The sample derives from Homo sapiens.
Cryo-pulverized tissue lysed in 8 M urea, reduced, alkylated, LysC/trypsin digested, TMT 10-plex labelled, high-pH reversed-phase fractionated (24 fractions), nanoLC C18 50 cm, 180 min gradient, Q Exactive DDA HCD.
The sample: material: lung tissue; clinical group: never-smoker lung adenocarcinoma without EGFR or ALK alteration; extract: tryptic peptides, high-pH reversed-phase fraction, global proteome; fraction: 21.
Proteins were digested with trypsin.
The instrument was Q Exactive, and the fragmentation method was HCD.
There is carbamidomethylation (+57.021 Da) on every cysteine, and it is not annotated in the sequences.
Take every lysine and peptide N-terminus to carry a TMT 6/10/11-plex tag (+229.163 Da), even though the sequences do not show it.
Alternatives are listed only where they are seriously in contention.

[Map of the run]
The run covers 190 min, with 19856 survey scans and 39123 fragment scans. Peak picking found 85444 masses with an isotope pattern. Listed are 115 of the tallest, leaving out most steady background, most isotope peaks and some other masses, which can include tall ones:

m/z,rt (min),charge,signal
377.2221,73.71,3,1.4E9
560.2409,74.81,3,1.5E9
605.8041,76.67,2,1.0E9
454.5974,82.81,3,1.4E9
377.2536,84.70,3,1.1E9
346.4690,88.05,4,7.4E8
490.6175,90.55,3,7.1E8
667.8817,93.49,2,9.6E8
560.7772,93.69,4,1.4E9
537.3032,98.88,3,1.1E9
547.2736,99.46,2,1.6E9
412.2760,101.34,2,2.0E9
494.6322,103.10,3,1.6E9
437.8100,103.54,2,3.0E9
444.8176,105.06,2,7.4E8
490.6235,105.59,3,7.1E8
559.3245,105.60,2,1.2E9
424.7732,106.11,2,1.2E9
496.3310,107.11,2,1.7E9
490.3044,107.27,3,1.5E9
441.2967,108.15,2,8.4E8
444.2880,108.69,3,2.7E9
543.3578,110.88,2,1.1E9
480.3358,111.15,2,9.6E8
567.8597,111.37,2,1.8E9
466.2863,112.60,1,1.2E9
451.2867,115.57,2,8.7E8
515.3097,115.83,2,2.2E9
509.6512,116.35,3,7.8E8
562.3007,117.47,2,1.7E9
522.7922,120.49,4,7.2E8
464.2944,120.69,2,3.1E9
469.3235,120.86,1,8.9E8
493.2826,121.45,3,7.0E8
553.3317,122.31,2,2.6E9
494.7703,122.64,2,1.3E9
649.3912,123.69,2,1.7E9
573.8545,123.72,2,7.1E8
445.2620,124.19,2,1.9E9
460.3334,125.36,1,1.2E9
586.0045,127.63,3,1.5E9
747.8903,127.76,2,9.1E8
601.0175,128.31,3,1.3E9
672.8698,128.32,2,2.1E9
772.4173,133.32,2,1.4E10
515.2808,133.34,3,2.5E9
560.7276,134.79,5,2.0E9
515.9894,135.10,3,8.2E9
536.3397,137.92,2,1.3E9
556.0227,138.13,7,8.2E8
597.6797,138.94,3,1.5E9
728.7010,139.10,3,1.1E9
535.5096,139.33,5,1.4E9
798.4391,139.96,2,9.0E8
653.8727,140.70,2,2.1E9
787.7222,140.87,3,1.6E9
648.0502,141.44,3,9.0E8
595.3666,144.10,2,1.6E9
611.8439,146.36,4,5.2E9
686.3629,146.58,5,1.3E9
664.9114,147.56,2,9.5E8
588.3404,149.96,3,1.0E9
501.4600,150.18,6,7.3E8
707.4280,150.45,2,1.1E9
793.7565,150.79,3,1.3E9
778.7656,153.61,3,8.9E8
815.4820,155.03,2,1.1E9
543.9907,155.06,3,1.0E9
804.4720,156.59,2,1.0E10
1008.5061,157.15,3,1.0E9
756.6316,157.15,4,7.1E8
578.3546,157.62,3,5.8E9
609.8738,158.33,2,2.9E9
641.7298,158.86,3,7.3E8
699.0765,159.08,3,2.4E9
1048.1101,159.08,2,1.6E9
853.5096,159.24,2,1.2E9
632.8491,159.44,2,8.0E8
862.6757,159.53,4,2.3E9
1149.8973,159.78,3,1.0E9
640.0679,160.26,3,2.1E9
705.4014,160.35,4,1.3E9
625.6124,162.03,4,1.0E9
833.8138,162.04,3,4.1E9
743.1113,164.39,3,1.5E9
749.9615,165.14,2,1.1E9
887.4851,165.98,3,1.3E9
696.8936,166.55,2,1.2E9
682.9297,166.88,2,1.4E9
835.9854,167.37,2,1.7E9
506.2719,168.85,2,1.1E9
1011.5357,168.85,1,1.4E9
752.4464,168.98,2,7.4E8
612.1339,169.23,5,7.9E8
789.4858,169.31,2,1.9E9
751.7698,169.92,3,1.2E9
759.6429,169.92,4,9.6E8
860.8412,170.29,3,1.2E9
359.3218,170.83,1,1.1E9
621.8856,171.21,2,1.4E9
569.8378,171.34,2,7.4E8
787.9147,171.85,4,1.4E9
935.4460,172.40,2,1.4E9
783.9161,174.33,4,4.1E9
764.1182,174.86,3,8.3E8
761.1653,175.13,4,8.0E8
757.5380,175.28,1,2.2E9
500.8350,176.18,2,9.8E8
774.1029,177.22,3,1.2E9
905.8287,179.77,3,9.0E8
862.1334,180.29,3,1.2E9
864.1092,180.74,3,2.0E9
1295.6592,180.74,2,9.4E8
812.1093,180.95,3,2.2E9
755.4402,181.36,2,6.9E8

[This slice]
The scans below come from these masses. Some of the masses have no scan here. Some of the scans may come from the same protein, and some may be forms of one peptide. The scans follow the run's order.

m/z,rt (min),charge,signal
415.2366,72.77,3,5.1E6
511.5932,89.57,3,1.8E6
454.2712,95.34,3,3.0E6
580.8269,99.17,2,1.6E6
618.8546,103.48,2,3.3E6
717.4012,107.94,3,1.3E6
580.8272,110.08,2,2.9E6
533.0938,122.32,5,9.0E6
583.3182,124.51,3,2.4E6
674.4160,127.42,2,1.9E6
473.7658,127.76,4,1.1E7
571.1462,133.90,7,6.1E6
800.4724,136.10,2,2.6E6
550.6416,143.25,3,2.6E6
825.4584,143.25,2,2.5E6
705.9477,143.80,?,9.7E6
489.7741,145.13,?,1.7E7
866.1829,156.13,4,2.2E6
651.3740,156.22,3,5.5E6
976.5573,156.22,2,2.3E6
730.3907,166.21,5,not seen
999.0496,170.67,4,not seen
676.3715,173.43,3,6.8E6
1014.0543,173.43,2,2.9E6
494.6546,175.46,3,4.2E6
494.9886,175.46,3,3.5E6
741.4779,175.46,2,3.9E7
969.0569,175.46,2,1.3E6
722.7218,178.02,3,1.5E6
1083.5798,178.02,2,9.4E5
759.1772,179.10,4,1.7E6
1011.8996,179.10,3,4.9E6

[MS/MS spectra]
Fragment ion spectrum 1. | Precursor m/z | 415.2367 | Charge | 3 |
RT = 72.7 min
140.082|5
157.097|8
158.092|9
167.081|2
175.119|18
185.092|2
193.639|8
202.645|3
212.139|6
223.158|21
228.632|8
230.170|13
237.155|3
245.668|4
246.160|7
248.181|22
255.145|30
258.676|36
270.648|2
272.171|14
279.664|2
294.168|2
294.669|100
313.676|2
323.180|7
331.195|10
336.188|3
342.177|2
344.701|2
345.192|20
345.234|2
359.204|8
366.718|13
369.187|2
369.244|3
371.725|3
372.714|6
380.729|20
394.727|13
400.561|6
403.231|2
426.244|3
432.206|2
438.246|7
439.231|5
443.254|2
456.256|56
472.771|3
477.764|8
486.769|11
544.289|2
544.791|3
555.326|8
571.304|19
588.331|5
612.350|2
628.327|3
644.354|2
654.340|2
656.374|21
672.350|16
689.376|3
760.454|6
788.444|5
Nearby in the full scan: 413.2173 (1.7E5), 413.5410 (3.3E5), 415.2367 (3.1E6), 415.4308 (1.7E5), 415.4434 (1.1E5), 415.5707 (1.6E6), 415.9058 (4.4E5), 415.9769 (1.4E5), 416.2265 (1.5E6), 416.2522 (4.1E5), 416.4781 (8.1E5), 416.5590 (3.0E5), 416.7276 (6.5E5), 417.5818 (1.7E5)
Peak annotations: y1 at 175.119, y2 at 272.171, y4 at 456.256, y4^2+ at 228.632, y6 at 656.374, b1^2+ at 193.639, b2^2+ at 237.155, b3 at 588.331, b3^2+ at 294.669, b5 at 788.444, b5^2+ at 394.727, b6^2+ at 438.246, b7^2+ at 486.769, y1-17 at 158.092, y2-17 at 255.145, y4-17 at 439.231, b3-17 at 571.304, b7-18^2+ at 477.764, a5 at 760.454, int(SP-28) at 157.097, int(SP-18) at 167.081, int(SP) at 185.092, whole tag at 230.170
Interpretation: RSDSLSPPR (confidence 0.99)

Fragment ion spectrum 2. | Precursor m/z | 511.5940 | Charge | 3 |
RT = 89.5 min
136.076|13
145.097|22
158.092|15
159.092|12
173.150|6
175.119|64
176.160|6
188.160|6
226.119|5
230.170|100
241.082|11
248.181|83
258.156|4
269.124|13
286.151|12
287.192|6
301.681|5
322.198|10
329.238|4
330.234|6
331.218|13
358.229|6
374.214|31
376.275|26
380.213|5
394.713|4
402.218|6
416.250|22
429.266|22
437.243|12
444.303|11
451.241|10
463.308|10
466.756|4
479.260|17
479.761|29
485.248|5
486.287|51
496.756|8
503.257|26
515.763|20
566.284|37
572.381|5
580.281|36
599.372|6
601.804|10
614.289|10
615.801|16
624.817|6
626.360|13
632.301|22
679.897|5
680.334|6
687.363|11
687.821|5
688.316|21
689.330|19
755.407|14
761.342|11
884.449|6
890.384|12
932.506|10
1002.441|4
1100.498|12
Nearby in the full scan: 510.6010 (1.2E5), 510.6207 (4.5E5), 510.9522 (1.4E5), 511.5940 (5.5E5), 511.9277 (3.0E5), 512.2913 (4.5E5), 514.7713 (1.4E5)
Peak annotations: y1 at 175.119, y3 at 374.214, y4 at 503.257, y5 at 632.301, y6 at 761.342, y7 at 890.384, b1 at 416.250, b3^2+ at 322.198, b5^2+ at 451.241, b6^2+ at 515.763, b7^2+ at 580.281, b8^2+ at 615.801, y1-17 at 158.092, y2-17 at 286.151, y4-18 at 485.248, y5-18 at 614.289, y9-17 at 1100.498, b3-17 at 626.360, b4-17 at 755.407, b5-17 at 884.449, Imm-W at 159.092, whole tag at 230.170
Interpretation: WAREEEEAQR (confidence 0.99)

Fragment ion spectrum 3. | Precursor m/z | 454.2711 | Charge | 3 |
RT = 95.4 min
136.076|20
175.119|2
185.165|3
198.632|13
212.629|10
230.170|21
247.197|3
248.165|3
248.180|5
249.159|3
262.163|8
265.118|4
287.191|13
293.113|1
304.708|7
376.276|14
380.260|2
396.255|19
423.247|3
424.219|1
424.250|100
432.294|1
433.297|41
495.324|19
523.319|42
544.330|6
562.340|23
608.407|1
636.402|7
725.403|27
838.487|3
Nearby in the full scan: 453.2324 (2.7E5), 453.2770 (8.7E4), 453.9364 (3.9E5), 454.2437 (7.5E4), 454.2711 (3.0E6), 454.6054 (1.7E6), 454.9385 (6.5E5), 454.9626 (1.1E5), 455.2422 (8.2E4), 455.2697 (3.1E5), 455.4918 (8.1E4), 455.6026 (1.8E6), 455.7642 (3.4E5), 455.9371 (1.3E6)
Peak annotations: y1 at 376.276, y2 at 433.297, y3 at 562.340, y4 at 725.403, y5 at 838.487, b1 at 287.191, b2 at 424.250, b2^2+ at 212.629, b3 at 523.319, b3^2+ at 262.163, b4 at 636.402, y3-18 at 544.330, a2 at 396.255, a3 at 495.324, a4 at 608.407, int(YE-28) at 265.118, int(YE) at 293.113, Imm-Y at 136.076, whole tag at 230.170
Interpretation: GHVIYEGK (confidence 0.99)

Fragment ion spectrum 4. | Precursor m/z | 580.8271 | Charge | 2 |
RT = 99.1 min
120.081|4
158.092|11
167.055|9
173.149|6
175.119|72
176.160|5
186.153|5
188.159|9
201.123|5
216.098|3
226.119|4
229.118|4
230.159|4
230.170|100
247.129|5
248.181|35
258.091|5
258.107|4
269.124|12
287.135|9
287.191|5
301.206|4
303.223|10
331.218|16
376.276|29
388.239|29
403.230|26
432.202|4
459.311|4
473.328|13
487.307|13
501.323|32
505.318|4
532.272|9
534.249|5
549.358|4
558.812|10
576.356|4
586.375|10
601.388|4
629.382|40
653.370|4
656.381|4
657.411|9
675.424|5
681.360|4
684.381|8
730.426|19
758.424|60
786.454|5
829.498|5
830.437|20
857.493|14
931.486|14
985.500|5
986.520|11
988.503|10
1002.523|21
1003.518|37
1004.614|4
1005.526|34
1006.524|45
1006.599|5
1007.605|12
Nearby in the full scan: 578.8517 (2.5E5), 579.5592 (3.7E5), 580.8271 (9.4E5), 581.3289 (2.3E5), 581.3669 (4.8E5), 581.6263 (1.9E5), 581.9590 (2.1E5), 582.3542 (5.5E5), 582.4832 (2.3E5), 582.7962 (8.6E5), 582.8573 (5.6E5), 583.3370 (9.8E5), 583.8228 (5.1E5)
Peak annotations: y1 at 175.119, y3 at 403.230, y4 at 532.272, y7 at 830.437, b1 at 331.218, b2 at 388.239, b3 at 501.323, b4 at 629.382, b5 at 758.424, b6 at 857.493, y1-17 at 158.092, y2-17 at 287.135, a1 at 303.223, a3 at 473.328, a4 at 601.388, a5 at 730.426, a6 at 829.498, whole tag at 230.170
Interpretation: TGLQEVER (confidence 0.99)

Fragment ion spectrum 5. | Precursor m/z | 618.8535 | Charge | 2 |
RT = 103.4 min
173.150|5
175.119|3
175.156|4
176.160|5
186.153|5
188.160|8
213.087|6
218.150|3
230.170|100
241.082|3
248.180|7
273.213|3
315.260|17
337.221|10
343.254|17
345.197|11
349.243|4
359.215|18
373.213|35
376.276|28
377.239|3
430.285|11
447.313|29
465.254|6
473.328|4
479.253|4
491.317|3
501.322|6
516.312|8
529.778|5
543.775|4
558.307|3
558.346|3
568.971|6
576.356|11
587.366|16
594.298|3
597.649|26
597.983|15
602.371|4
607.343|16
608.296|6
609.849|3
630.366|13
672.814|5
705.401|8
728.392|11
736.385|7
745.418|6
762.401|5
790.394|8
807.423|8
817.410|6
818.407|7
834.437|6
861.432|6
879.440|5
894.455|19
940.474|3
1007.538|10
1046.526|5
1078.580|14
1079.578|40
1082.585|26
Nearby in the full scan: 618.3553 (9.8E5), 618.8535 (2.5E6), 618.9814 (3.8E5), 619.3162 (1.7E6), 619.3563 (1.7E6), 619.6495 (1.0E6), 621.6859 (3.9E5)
Peak annotations: y1 at 376.276, y2 at 447.313, y3 at 607.343, y4 at 736.385, y5 at 807.423, y6 at 894.455, b1 at 343.254, b2 at 430.285, b3 at 501.322, b4 at 630.366, b5 at 790.394, b6 at 861.432, a1 at 315.260, a3 at 473.328, a4 at 602.371, a5 at 762.401, precursor-18^2+ at 609.849, whole tag at 230.170
Interpretation: LSAECAK (confidence 0.99)
Likely also present: FRPDM(ox)EEEEAK/3 at m/z 618.98, with y3 at 576.356, y4 at 705.401, b4 at 745.418, y5 at 834.437

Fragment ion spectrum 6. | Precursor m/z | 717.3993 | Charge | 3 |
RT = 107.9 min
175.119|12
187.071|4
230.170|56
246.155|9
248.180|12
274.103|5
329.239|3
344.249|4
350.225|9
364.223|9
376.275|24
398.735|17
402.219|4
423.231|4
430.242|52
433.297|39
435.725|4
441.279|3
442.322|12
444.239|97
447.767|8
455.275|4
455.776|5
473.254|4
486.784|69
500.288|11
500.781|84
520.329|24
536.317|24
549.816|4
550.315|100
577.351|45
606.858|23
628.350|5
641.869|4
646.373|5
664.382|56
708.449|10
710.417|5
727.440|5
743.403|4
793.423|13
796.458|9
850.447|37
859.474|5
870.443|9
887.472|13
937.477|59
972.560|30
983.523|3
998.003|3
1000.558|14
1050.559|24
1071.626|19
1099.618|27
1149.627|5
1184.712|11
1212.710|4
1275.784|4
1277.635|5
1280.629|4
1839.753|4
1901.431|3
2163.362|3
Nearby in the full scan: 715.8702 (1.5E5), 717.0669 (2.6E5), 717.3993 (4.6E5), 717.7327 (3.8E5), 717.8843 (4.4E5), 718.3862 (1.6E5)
Peak annotations: y1 at 376.275, y2 at 433.297, y3 at 520.329, y4 at 577.351, y5 at 664.382, y6 at 793.423, y7 at 850.447, y8 at 937.477, y9 at 1050.559, y10 at 1149.627, b4 at 727.440, b4^2+ at 364.223, b5 at 887.472, b5^2+ at 444.239, b6 at 1000.558, b6^2+ at 500.781, b7 at 1099.618, b7^2+ at 550.315, b8 at 1212.710, b8^2+ at 606.858, b11^2+ at 743.403, y5-18 at 646.373, b4-17 at 710.417, b5-17 at 870.443, b5-17^2+ at 435.725, b6-17 at 983.523, a5 at 859.474, a6 at 972.560, a7 at 1071.626, a8 at 1184.712, int(GE) at 187.071, int(SGE) at 274.103, whole tag at 230.170
Interpretation: RVNQCIVISGESGSGK with an M+1 precursor (confidence 0.99)

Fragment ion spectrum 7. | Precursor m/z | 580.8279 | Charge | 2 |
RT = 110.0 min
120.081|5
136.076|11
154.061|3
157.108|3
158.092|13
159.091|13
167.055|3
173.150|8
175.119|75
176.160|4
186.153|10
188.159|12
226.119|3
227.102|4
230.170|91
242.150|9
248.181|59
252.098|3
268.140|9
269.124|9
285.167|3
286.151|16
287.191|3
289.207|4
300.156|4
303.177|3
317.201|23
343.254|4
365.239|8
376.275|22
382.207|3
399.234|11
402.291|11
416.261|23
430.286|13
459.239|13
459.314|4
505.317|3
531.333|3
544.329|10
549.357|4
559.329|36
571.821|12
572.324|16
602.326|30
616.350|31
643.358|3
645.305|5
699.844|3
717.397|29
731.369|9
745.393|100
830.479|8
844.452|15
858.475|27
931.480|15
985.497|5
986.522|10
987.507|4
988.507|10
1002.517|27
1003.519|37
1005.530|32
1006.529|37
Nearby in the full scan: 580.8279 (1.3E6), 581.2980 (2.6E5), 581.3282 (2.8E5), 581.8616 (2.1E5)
Peak annotations: y1 at 175.119, y2 at 303.177, y3 at 416.261, y5 at 602.326, y6 at 731.369, y7 at 844.452, b1 at 317.201, b2 at 430.286, b3 at 559.329, b4 at 616.350, b5 at 745.393, b6 at 858.475, y1-18 at 157.108, y1-17 at 158.092, y2-18 at 285.167, y2-17 at 286.151, y3-17 at 399.234, a1 at 289.207, a2 at 402.291, a3 at 531.333, a5 at 717.397, a6 at 830.479, precursor-18^2+ at 571.821, int(LQ) at 242.150, int(LEG) at 300.156, whole tag at 230.170, precursor-18^2+ isotope at 572.324
Interpretation: SLEGELQR (confidence 0.99)

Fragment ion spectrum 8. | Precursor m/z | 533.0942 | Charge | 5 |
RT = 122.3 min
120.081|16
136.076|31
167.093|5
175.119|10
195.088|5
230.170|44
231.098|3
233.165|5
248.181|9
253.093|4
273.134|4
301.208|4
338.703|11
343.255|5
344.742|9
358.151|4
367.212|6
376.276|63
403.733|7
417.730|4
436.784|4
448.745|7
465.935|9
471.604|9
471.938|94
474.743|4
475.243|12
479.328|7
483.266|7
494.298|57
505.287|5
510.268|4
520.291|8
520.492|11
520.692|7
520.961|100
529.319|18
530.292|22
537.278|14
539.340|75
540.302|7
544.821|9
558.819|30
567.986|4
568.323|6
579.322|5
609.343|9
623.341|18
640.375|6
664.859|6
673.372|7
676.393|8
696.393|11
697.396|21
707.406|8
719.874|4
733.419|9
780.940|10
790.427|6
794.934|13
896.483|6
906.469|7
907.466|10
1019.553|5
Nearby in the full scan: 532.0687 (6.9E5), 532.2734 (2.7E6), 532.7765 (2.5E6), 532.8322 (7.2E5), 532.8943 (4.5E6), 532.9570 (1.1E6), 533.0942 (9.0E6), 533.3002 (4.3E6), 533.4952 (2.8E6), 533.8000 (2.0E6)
Peak annotations: y1 at 376.276, y2 at 539.340, y3 at 676.393, y3^2+ at 338.703, y4 at 733.419, y4^2+ at 367.212, y5 at 896.483, y5^2+ at 448.745, y6^2+ at 505.287, b2^2+ at 344.742, b4^2+ at 436.784, b5^2+ at 494.298, b6^2+ at 558.819, b7^2+ at 623.341, precursor-64^5+ at 520.291, int(YGH) at 358.151, Imm-F at 120.081, Imm-Y at 136.076, whole tag at 230.170, precursor-64^5+ isotope at 520.492, precursor-64^5+ 2nd isotope at 520.692
Interpretation: TKPSDEEM(ox)LFIYGHYK (confidence 0.90)

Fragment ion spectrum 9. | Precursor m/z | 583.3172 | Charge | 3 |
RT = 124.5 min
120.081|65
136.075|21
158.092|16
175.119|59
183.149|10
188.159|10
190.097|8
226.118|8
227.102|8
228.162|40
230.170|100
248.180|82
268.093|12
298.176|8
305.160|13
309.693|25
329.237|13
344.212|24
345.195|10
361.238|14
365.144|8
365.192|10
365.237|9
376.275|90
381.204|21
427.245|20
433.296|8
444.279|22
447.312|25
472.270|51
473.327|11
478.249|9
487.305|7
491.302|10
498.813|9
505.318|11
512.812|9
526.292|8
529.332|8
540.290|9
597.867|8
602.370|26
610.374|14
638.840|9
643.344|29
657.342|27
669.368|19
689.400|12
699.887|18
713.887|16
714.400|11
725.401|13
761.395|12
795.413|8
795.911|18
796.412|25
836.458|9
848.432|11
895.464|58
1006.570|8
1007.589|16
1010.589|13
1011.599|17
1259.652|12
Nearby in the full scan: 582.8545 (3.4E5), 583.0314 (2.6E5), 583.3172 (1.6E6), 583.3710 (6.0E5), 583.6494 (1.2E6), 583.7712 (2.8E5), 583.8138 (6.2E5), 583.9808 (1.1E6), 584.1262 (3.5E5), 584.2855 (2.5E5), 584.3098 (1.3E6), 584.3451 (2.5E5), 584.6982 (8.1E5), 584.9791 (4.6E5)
Peak annotations: y1 at 175.119, y5 at 669.368, y7 at 895.464, y8^2+ at 526.292, y10^2+ at 638.840, b1 at 344.212, b2 at 472.270, b5^2+ at 427.245, b7^2+ at 540.290, b9^2+ at 657.342, b10^2+ at 713.887, y1-17 at 158.092, y2-17 at 305.160, y10-17 at 1259.652, b5-17 at 836.458, a2 at 444.279, Imm-F at 120.081, whole tag at 230.170
Interpretation: NQPQRPESFLFR (confidence 0.99)

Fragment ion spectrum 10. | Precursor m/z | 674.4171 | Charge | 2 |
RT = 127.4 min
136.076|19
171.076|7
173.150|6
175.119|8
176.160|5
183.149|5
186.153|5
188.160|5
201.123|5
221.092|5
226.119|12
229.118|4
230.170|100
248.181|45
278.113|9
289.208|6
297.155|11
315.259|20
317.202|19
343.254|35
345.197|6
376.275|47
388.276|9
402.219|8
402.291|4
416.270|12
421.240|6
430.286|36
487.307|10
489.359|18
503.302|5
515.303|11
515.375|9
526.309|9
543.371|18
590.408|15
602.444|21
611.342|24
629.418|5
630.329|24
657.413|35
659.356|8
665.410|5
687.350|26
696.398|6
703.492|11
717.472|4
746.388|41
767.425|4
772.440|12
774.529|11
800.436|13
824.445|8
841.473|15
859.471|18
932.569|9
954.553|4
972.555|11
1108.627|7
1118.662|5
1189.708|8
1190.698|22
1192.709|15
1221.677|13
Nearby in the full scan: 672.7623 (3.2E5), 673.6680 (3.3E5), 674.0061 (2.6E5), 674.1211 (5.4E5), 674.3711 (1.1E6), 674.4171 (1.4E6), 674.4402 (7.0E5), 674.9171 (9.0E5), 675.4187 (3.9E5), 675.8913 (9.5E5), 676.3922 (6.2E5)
Peak annotations: y1 at 376.275, y2 at 489.359, y3 at 602.444, y4 at 717.472, y6 at 932.569, b1 at 317.202, b2 at 416.270, b3 at 503.302, b5 at 746.388, b6 at 859.471, b7 at 972.555, b7-18 at 954.553, a1 at 289.208, a2 at 388.276, precursor-18^2+ at 665.410, whole tag at 230.170
Interpretation: SVSQDLIK (confidence 0.99)

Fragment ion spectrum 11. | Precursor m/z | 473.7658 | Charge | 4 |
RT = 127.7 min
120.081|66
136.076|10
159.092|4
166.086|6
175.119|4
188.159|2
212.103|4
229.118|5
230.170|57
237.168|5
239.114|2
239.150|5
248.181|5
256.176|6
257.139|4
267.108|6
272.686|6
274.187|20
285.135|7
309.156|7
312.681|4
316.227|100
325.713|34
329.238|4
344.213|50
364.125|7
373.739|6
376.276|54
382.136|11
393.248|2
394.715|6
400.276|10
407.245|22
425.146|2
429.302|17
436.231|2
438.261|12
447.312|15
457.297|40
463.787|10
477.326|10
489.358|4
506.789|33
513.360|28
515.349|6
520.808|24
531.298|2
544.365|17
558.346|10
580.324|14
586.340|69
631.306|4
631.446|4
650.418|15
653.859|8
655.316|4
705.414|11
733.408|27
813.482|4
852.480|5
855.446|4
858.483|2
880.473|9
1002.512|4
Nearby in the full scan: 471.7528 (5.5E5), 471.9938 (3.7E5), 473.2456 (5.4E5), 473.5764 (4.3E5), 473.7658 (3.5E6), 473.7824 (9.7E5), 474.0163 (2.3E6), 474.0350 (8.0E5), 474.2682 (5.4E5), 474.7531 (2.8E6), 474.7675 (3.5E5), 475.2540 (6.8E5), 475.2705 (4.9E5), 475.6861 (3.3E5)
Peak annotations: y1 at 376.276, y3 at 631.446, y3^2+ at 316.227, y4^2+ at 373.739, y5^2+ at 438.261, y6^2+ at 506.789, y7^2+ at 580.324, y8^2+ at 653.859, b1 at 344.213, b2 at 457.297, b3 at 586.340, b4 at 733.408, b5 at 880.473, b8^2+ at 631.306, y2-17 at 515.349, y5-17 at 858.483, a2 at 429.302, a3 at 558.346, a4 at 705.414, a5 at 852.480, int(HE-28) at 239.114, int(VR) at 256.176, int(FH-28) at 257.139, int(HE) at 267.108, int(FH) at 285.135, int(HED-18) at 364.125, int(HED) at 382.136, Imm-F at 120.081, whole tag at 230.170
Interpretation: NLEFFHEDVRK (confidence 0.99)

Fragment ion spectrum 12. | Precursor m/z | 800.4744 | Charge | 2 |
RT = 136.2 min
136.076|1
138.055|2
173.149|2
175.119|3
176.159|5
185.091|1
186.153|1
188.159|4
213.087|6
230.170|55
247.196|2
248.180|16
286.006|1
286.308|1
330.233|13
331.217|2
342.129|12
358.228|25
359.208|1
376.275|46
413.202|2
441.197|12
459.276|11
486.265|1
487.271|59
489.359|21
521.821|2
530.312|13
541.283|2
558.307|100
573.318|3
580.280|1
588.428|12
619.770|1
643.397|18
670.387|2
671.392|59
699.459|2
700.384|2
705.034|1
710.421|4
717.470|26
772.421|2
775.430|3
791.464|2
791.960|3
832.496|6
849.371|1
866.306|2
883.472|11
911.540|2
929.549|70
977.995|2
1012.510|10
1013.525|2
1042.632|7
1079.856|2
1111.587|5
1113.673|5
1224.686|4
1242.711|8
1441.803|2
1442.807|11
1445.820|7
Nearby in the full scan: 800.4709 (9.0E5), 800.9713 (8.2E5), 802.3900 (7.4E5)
Peak annotations: y1 at 376.275, y2 at 489.359, y3 at 588.428, y4 at 717.470, y5 at 832.496, y6 at 929.549, y7 at 1042.632, y7^2+ at 521.821, y8 at 1113.673, y9 at 1242.711, b1 at 358.228, b2 at 487.271, b3 at 558.307, b4 at 671.392, b6 at 883.472, b7 at 1012.510, b8 at 1111.587, y4-18 at 699.459, y6-18 at 911.540, b3-17 at 541.283, a1 at 330.233, a2 at 459.276, a3 at 530.312, a4 at 643.397, precursor-18^2+ at 791.464, precursor-17^2+ at 791.960, int(PD-28) at 185.091, int(PD) at 213.087, int(PDE) at 342.129, int(PDEV) at 441.197, whole tag at 230.170
Interpretation: QEAIPDEVIK (confidence 0.99)

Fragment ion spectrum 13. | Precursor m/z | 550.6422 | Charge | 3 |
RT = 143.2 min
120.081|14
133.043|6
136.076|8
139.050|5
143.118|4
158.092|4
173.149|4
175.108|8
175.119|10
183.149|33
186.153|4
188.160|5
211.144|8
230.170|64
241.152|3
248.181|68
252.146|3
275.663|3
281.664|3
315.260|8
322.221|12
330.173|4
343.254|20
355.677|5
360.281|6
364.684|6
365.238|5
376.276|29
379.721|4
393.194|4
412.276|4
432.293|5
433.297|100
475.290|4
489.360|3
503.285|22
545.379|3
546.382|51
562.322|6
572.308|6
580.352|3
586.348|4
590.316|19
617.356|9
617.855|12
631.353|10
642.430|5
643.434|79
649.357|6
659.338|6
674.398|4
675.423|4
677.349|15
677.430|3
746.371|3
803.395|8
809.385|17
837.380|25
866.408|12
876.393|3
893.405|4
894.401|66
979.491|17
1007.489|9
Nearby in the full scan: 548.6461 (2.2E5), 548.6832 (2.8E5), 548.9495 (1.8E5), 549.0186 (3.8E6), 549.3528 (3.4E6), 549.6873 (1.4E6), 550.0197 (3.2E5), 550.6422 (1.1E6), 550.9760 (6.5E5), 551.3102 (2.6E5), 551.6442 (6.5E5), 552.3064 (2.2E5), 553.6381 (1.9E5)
Peak annotations: y1 at 376.276, y2 at 433.297, y3 at 546.382, y4 at 643.434, y4^2+ at 322.221, b1 at 343.254, b2 at 503.285, b3 at 590.316, b4 at 677.349, b5 at 837.380, b6 at 894.401, b7 at 1007.489, b3-18 at 572.308, b4-18 at 659.338, b6-18 at 876.393, a1 at 315.260, a2 at 475.290, a3 at 562.322, a4 at 649.357, a5 at 809.385, a6 at 866.408, a7 at 979.491, int(LP-28) at 183.149, int(LP) at 211.144, Imm-C(cam) at 133.043, whole tag at 230.170
Interpretation: LCSSCGLPLGK (confidence 0.99)

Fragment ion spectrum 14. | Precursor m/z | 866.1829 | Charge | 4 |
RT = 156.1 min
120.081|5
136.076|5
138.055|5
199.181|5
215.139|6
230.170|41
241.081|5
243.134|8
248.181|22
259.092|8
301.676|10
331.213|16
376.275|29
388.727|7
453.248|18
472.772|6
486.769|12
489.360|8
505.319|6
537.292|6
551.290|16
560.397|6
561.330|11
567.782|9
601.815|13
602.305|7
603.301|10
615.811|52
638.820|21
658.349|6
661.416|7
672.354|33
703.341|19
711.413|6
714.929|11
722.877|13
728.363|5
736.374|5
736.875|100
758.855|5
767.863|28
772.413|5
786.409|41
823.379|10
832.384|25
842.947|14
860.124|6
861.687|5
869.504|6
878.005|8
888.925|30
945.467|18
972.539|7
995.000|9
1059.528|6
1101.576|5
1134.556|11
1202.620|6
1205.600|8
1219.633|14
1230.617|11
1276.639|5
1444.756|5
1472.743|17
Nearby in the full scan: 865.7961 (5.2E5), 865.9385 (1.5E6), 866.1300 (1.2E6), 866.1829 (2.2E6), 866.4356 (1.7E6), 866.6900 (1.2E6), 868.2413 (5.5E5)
Peak annotations: y1 at 376.275, y2 at 505.319, y3 at 661.416, y4^2+ at 388.727, y5^2+ at 453.248, y8 at 1134.556, y8^2+ at 567.782, y9 at 1205.600, y9^2+ at 603.301, y10 at 1276.639, y10^2+ at 638.820, y11^2+ at 703.341, y12^2+ at 767.863, y13^2+ at 832.384, y14^2+ at 888.925, y15^2+ at 945.467, y16^2+ at 995.000, y17^2+ at 1059.528, b3^2+ at 301.676, b6 at 972.539, b6^2+ at 486.769, b7 at 1101.576, b7^2+ at 551.290, b8 at 1230.617, b8^2+ at 615.811, b9^2+ at 672.354, b10 at 1472.743, b10^2+ at 736.875, b11^2+ at 786.409, b12^2+ at 842.947, y12-18^2+ at 758.855, y13-18^2+ at 823.379, b10-17^2+ at 728.363, a8 at 1202.620, a10 at 1444.756, precursor-17^4+ at 861.687, int(EL-28) at 215.139, int(EE-18) at 241.081, int(EL) at 243.134, int(EE) at 259.092, whole tag at 230.170
Interpretation: TRDIQEEELEVLLEEEAAGGDEDREK with an M+1 precursor (confidence 0.90)

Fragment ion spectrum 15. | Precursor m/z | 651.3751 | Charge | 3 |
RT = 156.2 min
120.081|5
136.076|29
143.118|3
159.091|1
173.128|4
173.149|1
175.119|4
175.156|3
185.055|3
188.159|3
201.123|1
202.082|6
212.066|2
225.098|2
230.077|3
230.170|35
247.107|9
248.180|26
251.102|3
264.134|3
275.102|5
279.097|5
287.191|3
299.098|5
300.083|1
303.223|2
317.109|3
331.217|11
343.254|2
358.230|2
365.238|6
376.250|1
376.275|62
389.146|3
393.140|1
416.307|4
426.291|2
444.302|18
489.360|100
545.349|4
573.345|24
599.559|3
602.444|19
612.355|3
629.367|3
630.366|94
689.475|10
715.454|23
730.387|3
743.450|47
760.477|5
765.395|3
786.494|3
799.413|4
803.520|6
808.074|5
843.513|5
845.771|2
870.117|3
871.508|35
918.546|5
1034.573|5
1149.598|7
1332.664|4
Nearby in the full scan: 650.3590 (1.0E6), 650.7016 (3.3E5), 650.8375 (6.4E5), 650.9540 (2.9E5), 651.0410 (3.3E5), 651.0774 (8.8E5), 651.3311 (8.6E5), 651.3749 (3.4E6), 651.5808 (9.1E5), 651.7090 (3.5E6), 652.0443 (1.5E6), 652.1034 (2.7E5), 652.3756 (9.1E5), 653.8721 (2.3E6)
Peak annotations: y1 at 376.275, y2 at 489.360, y3 at 602.444, y4 at 689.475, y5 at 803.520, y6 at 918.546, b1 at 331.217, b2 at 444.302, b3 at 573.345, b4 at 630.366, b5 at 743.450, b6 at 871.508, b7 at 1034.573, b8 at 1149.598, y5-17 at 786.494, b2-18 at 426.291, b4-18 at 612.355, b10-18 at 1332.664, a1 at 303.223, a2 at 416.307, a3 at 545.349, a5 at 715.454, a6 at 843.513, int(SI-28) at 173.128, int(SI) at 201.123, int(NS) at 202.082, int(DN) at 230.077, int(YD-28) at 251.102, int(YD) at 279.097, int(DNS-18) at 299.098, int(DNS) at 317.109, int(YDN) at 393.140, Imm-Y at 136.076, whole tag at 230.170
Interpretation: TLEGIQYDNSILK (confidence 0.99)

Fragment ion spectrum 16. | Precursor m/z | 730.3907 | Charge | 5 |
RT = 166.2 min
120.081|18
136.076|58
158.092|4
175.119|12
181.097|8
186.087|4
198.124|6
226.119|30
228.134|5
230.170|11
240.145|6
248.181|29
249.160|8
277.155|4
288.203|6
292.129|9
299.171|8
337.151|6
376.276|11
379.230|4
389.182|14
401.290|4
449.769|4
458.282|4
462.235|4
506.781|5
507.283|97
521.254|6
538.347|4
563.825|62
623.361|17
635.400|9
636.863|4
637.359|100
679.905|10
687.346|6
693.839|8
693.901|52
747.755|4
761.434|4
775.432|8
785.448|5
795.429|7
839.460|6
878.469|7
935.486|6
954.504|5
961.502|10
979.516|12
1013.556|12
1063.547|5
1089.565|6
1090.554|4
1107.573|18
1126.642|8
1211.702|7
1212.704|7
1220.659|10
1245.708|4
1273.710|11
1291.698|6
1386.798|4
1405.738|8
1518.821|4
Peak annotations: y1 at 175.119, y2 at 288.203, y3 at 401.290, y4 at 538.347, y5 at 635.400, y6 at 795.429, b5 at 785.448, b6^2+ at 449.769, b7 at 1013.556, b7^2+ at 507.283, b8 at 1126.642, b8^2+ at 563.825, b9 at 1273.710, b9^2+ at 637.359, b10 at 1386.798, b10^2+ at 693.901, b11^2+ at 775.432, b12^2+ at 839.460, y1-17 at 158.092, y7-64 at 878.469, y8-64 at 979.516, y9-64 at 1107.573, y10-64 at 1220.659, y11-64 at 1291.698, y12-64 at 1405.738, y13-64 at 1518.821, a9 at 1245.708, int(NA) at 186.087, int(QP-28) at 198.124, int(QP) at 226.119, int(NI) at 228.134, int(LY-28) at 249.160, int(LY) at 277.155, int(YQ) at 292.129, int(LNA) at 299.171, int(YQP) at 389.182, int(YLNA) at 462.235, int(PQYLNA) at 687.346, Imm-F at 120.081, Imm-Y at 136.076, whole tag at 230.170
Interpretation: GRDNIIDLFLYQPQYLNAIQTM(ox)CPHILR (confidence 0.90)

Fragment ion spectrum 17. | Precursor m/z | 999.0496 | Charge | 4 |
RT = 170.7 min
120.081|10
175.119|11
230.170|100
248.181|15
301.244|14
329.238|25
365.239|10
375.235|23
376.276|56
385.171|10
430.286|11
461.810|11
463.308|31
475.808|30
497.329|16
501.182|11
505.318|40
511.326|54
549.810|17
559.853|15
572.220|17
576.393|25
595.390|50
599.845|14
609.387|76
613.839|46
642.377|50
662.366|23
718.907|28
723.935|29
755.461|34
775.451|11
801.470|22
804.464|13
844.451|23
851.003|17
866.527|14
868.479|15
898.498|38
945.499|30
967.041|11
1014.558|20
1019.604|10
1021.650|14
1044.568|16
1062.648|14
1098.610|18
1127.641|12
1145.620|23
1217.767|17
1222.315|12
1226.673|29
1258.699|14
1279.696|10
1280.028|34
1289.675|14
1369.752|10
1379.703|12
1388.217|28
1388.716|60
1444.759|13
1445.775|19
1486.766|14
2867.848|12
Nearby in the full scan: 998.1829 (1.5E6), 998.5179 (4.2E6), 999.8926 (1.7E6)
Peak annotations: y1 at 376.276, y2 at 463.308, y3 at 576.393, y7 at 1019.604, y11^2+ at 723.935, y14^2+ at 898.498, y23^2+ at 1388.217, b1 at 329.238, b2 at 430.286, b4^2+ at 475.808, b5 at 1021.650, b5^2+ at 511.326, b6^2+ at 559.853, b7 at 1217.767, b7^2+ at 609.387, b11^2+ at 801.470, b12^2+ at 851.003, y23-17^2+ at 1379.703, a1 at 301.244, int(PTGE) at 385.171, Imm-F at 120.081, whole tag at 230.170, y23^2+ isotope at 1388.716
Interpretation: VTYKAPVPTGEVYFADSFDRGTLSGWILSK with an M+1 precursor (confidence 0.90)

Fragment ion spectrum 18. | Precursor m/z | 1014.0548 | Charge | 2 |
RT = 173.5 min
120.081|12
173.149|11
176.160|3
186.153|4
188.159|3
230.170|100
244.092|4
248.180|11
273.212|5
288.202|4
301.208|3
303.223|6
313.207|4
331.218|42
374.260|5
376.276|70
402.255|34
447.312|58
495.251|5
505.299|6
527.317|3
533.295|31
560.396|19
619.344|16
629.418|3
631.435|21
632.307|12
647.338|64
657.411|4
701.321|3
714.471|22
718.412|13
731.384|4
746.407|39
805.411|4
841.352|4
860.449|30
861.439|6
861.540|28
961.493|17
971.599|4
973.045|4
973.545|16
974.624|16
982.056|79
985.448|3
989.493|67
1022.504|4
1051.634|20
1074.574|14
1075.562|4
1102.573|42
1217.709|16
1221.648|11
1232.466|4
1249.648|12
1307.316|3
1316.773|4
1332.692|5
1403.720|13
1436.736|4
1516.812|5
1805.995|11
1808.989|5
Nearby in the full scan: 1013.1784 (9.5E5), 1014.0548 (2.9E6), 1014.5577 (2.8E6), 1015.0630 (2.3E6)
Peak annotations: y1 at 376.276, y2 at 447.312, y3 at 560.396, y4 at 631.435, b1 at 331.218, b2 at 402.255, b3 at 533.295, b4 at 647.338, b5 at 746.407, b6 at 860.449, b7 at 989.493, b8 at 1102.573, b9 at 1249.648, y5-64 at 714.471, y6-64 at 861.540, y7-64 at 974.624, y9-64 at 1217.709, y10-64 at 1316.773, b11-64 at 1403.720, b12-64 at 1516.812, a1 at 303.223, a2 at 374.260, a3 at 505.299, a4 at 619.344, a5 at 718.412, a7 at 961.493, a8 at 1074.574, a9 at 1221.648, precursor-64^2+ at 982.056, int(NE) at 244.092, Imm-F at 120.081, whole tag at 230.170
Interpretation: TAMNVNEIFM(ox)AIAK (confidence 0.99)

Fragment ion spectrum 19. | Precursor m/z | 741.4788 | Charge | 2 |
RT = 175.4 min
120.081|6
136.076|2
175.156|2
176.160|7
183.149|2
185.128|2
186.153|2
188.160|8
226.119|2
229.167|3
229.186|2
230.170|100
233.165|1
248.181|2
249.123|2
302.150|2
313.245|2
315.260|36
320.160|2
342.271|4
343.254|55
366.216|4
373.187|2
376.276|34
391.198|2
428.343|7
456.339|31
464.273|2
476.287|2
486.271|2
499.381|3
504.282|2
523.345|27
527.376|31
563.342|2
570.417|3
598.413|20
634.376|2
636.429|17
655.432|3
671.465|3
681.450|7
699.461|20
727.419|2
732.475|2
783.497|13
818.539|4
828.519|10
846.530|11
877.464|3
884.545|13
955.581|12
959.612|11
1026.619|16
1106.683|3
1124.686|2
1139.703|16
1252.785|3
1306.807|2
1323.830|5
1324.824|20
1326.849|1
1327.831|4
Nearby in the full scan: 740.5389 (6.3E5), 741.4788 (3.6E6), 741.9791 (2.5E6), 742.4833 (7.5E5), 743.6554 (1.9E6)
Peak annotations: y1 at 376.276, y2 at 523.345, y3 at 636.429, y4 at 783.497, y5 at 884.545, y6 at 955.581, y7 at 1026.619, y8 at 1139.703, b1 at 343.254, b2 at 456.339, b3 at 527.376, b4 at 598.413, b5 at 699.461, b6 at 846.530, b7 at 959.612, b8 at 1106.683, b5-18 at 681.450, b6-18 at 828.519, a1 at 315.260, a2 at 428.343, a3 at 499.381, a4 at 570.417, a5 at 671.465, a6 at 818.539, precursor-18^2+ at 732.475, int(IA) at 185.128, int(TF) at 249.123, int(ATF-18) at 302.150, int(ATF) at 320.160, int(AATF) at 391.198, Imm-F at 120.081, whole tag at 230.170
Interpretation: IIAATFLFK (confidence 0.99)

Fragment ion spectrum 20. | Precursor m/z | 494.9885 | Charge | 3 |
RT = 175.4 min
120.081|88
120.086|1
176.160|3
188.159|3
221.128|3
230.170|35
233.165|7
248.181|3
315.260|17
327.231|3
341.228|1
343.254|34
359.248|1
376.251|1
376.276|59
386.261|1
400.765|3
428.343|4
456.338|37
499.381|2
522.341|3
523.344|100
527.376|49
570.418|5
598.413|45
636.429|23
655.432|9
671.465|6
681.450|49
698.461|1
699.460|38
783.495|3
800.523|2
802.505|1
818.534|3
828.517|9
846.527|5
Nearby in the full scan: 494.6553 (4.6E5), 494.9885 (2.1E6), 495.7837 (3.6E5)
Peak annotations: y1 at 376.276, y2 at 523.344, y3 at 636.429, y4 at 783.495, b1 at 343.254, b2 at 456.338, b3 at 527.376, b4 at 598.413, b5 at 699.460, b6 at 846.527, y1-17 at 359.248, b5-18 at 681.450, b6-18 at 828.517, a1 at 315.260, a2 at 428.343, a3 at 499.381, a4 at 570.418, a5 at 671.465, a6 at 818.534, Imm-F at 120.081, whole tag at 230.170
Interpretation: IIAATFLFK with an M+1 precursor (confidence 0.99)

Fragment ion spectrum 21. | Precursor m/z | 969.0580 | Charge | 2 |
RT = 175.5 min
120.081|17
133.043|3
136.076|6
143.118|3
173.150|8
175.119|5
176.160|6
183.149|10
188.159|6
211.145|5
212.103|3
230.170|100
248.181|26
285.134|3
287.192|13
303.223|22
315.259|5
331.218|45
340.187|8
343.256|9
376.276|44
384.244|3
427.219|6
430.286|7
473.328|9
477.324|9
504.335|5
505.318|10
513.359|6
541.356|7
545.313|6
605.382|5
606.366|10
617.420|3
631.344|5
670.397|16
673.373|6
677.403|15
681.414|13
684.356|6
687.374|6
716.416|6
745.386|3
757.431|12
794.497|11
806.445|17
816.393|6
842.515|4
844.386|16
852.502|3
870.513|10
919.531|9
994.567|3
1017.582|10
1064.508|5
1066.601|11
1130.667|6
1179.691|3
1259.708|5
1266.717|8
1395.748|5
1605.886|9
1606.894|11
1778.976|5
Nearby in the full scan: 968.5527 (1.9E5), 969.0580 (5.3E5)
Peak annotations: y1 at 376.276, y2 at 505.318, y3 at 606.366, y4 at 677.403, y5 at 806.445, y6 at 919.531, y7 at 1066.601, y8 at 1179.691, y9 at 1266.717, y10 at 1395.748, y12 at 1605.886, b1 at 331.218, b3 at 541.356, b4 at 670.397, b5 at 757.431, b6 at 870.513, b7 at 1017.582, b8 at 1130.667, b9 at 1259.708, b6-18 at 852.502, a1 at 303.223, a3 at 513.359, a6 at 842.515, int(PI-28) at 183.149, int(PI) at 211.145, int(PIE) at 340.187, int(PIES) at 427.219, int(PIESLF) at 687.374, Imm-F at 120.081, whole tag at 230.170, y12 isotope at 1606.894
Interpretation: TPIESLFIEATEK with an M+1 precursor (confidence 0.99)

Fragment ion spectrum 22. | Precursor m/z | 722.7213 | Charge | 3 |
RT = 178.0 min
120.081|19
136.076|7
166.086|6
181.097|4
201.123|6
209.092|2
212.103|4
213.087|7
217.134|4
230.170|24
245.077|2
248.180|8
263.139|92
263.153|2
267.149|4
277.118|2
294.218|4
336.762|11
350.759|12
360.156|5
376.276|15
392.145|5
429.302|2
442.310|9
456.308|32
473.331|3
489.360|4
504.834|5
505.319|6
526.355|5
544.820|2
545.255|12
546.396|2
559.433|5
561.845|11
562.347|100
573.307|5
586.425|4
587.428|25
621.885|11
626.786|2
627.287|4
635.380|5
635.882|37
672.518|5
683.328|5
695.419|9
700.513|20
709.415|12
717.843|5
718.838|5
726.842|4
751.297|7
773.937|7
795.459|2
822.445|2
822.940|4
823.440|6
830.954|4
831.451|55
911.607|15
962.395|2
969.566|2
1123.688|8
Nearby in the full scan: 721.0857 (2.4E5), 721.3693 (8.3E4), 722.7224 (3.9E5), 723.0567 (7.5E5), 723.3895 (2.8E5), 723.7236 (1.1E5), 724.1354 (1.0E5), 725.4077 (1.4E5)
Peak annotations: y1 at 166.086, y2 at 263.139, b1 at 587.428, b1^2+ at 294.218, b2 at 700.513, b2^2+ at 350.759, b4 at 911.607, b4^2+ at 456.308, b5^2+ at 504.834, b6 at 1123.688, b6^2+ at 562.347, b7^2+ at 635.882, b8^2+ at 709.415, b9^2+ at 773.937, b10^2+ at 831.451, b10-18^2+ at 822.445, b10-17^2+ at 822.940, a1 at 559.433, a2 at 672.518, int(PN) at 212.103, int(PD) at 213.087, int(ED) at 245.077, int(FE) at 277.118, int(PDF) at 360.156, int(FED) at 392.145, int(PDFFED) at 751.297, Imm-F at 120.081, whole tag at 230.170, b10-17^2+ isotope at 823.440
Interpretation: KIPNPDFFEDLEPF (confidence 0.99)

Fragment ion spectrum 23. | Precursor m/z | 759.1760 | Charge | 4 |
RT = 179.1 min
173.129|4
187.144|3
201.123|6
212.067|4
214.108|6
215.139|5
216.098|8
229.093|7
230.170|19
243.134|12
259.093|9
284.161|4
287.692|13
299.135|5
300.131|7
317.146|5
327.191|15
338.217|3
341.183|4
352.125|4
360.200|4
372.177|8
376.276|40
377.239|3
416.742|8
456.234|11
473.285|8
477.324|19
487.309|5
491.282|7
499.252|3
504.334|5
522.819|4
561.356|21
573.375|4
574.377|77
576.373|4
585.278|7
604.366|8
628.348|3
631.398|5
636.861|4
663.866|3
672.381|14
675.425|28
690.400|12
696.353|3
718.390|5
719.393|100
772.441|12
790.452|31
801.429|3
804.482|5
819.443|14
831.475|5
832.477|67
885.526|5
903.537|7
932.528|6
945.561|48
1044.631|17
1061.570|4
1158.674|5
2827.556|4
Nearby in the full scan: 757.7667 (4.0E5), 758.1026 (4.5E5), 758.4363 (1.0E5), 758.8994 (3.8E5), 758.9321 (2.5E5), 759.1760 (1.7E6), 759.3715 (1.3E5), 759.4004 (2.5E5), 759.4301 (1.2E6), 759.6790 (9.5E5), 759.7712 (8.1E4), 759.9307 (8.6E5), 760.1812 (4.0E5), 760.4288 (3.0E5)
Peak annotations: y1 at 376.276, y2 at 477.324, y3 at 574.377, y3^2+ at 287.692, y4 at 675.425, y4^2+ at 338.217, y5 at 790.452, y6 at 903.537, b1 at 377.239, b3 at 491.282, b4 at 604.366, b5 at 719.393, b6 at 832.477, b7 at 945.561, b8 at 1044.631, b9 at 1158.674, y5-18 at 772.441, y6-18 at 885.526, a4 at 576.373, a6 at 804.482, int(IS-28) at 173.129, int(LT-28) at 187.144, int(IS) at 201.123, int(LT) at 215.139, int(TN) at 216.098, int(NN) at 229.093, int(TNT-18) at 299.135, int(NNA) at 300.131, int(TNT) at 317.146, whole tag at 230.170
Interpretation: FGGIDILVNNASAISLTNTLDTPTK (confidence 0.99)

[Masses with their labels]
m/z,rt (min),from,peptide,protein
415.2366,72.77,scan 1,RSDSLSPPR,LIMCH1
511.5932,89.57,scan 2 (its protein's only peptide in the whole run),WAREEEEAQR,GIGYF2 (rests on one peptide)
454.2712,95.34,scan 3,GHVIYEGK,NCOR1 (or a close relative)
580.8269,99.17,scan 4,TGLQEVER,CROCC
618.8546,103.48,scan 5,LSAECAK,IDE
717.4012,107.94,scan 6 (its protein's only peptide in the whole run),RVNQCIVISGESGSGK with an M+1 precursor,MYO9B (rests on one peptide)
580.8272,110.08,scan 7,SLEGELQR,CROCC
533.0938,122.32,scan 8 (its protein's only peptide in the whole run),TKPSDEEM(ox)LFIYGHYK,DBI (rests on one peptide)
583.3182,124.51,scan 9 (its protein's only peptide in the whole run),NQPQRPESFLFR,LRCH3 (rests on one peptide)
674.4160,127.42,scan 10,SVSQDLIK,LIMCH1
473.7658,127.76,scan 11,NLEFFHEDVRK,KIAA1217
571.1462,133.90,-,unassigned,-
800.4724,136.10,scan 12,QEAIPDEVIK,IDE
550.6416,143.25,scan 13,LCSSCGLPLGK,LIMCH1
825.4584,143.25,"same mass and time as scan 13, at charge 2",LCSSCGLPLGK,LIMCH1
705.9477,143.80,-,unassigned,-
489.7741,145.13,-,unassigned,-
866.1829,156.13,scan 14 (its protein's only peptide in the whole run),TRDIQEEELEVLLEEEAAGGDEDREK with an M+1 precursor,MYO9B (rests on one peptide)
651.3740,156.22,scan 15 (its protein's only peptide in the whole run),TLEGIQYDNSILK,IKBIP (rests on one peptide)
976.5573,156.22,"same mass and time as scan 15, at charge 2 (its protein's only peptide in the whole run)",TLEGIQYDNSILK,IKBIP (rests on one peptide)
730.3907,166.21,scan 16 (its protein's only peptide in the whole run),GRDNIIDLFLYQPQYLNAIQTM(ox)CPHILR,EIF3E (rests on one peptide)
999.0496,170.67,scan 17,VTYKAPVPTGEVYFADSFDRGTLSGWILSK with an M+1 precursor,CANX
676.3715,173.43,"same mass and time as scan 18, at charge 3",TAMNVNEIFM(ox)AIAK,RAB5C
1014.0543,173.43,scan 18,TAMNVNEIFM(ox)AIAK,RAB5C
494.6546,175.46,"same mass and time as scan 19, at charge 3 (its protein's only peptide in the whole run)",IIAATFLFK,IDI1 (rests on one peptide)
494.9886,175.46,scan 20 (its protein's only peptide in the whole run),IIAATFLFK with an M+1 precursor,IDI1 (rests on one peptide)
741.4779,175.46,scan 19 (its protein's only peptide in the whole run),IIAATFLFK,IDI1 (rests on one peptide)
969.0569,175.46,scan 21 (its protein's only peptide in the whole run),TPIESLFIEATEK with an M+1 precursor,MYO9B (rests on one peptide)
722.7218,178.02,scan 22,KIPNPDFFEDLEPF,CANX
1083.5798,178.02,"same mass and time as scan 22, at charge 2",KIPNPDFFEDLEPF,CANX
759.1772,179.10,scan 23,FGGIDILVNNASAISLTNTLDTPTK,HSDL2
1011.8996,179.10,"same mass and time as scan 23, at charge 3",FGGIDILVNNASAISLTNTLDTPTK,HSDL2

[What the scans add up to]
- Scans 1, 10 and 13: 3 peptides of LIM and calponin homology domains-containing protein 1 (LIMCH1, Q9UPQ0). These scans cover residues 187-195, 377-384 and 1012-1022 of its 1083 residues.
- Scans 4 and 7: 2 peptides of Rootletin (CROCC, Q5TZA2). These scans cover residues 1266-1273 and 1660-1667 of its 2017 residues.
- Scans 5 and 12: 2 peptides of Insulin-degrading enzyme (IDE, P14735). These scans cover residues 502-511 and 900-906 of its 1019 residues.
- Scans 6, 14 and 21: 3 peptides of Unconventional myosin-IXb (MYO9B, Q13459). These scans cover residues 230-245, 1530-1542 and 1938-1963 of its 2157 residues.
- Scans 17 and 22: 2 peptides of Calnexin (CANX, P27824). These scans cover residues 58-87 and 401-414 of its 592 residues.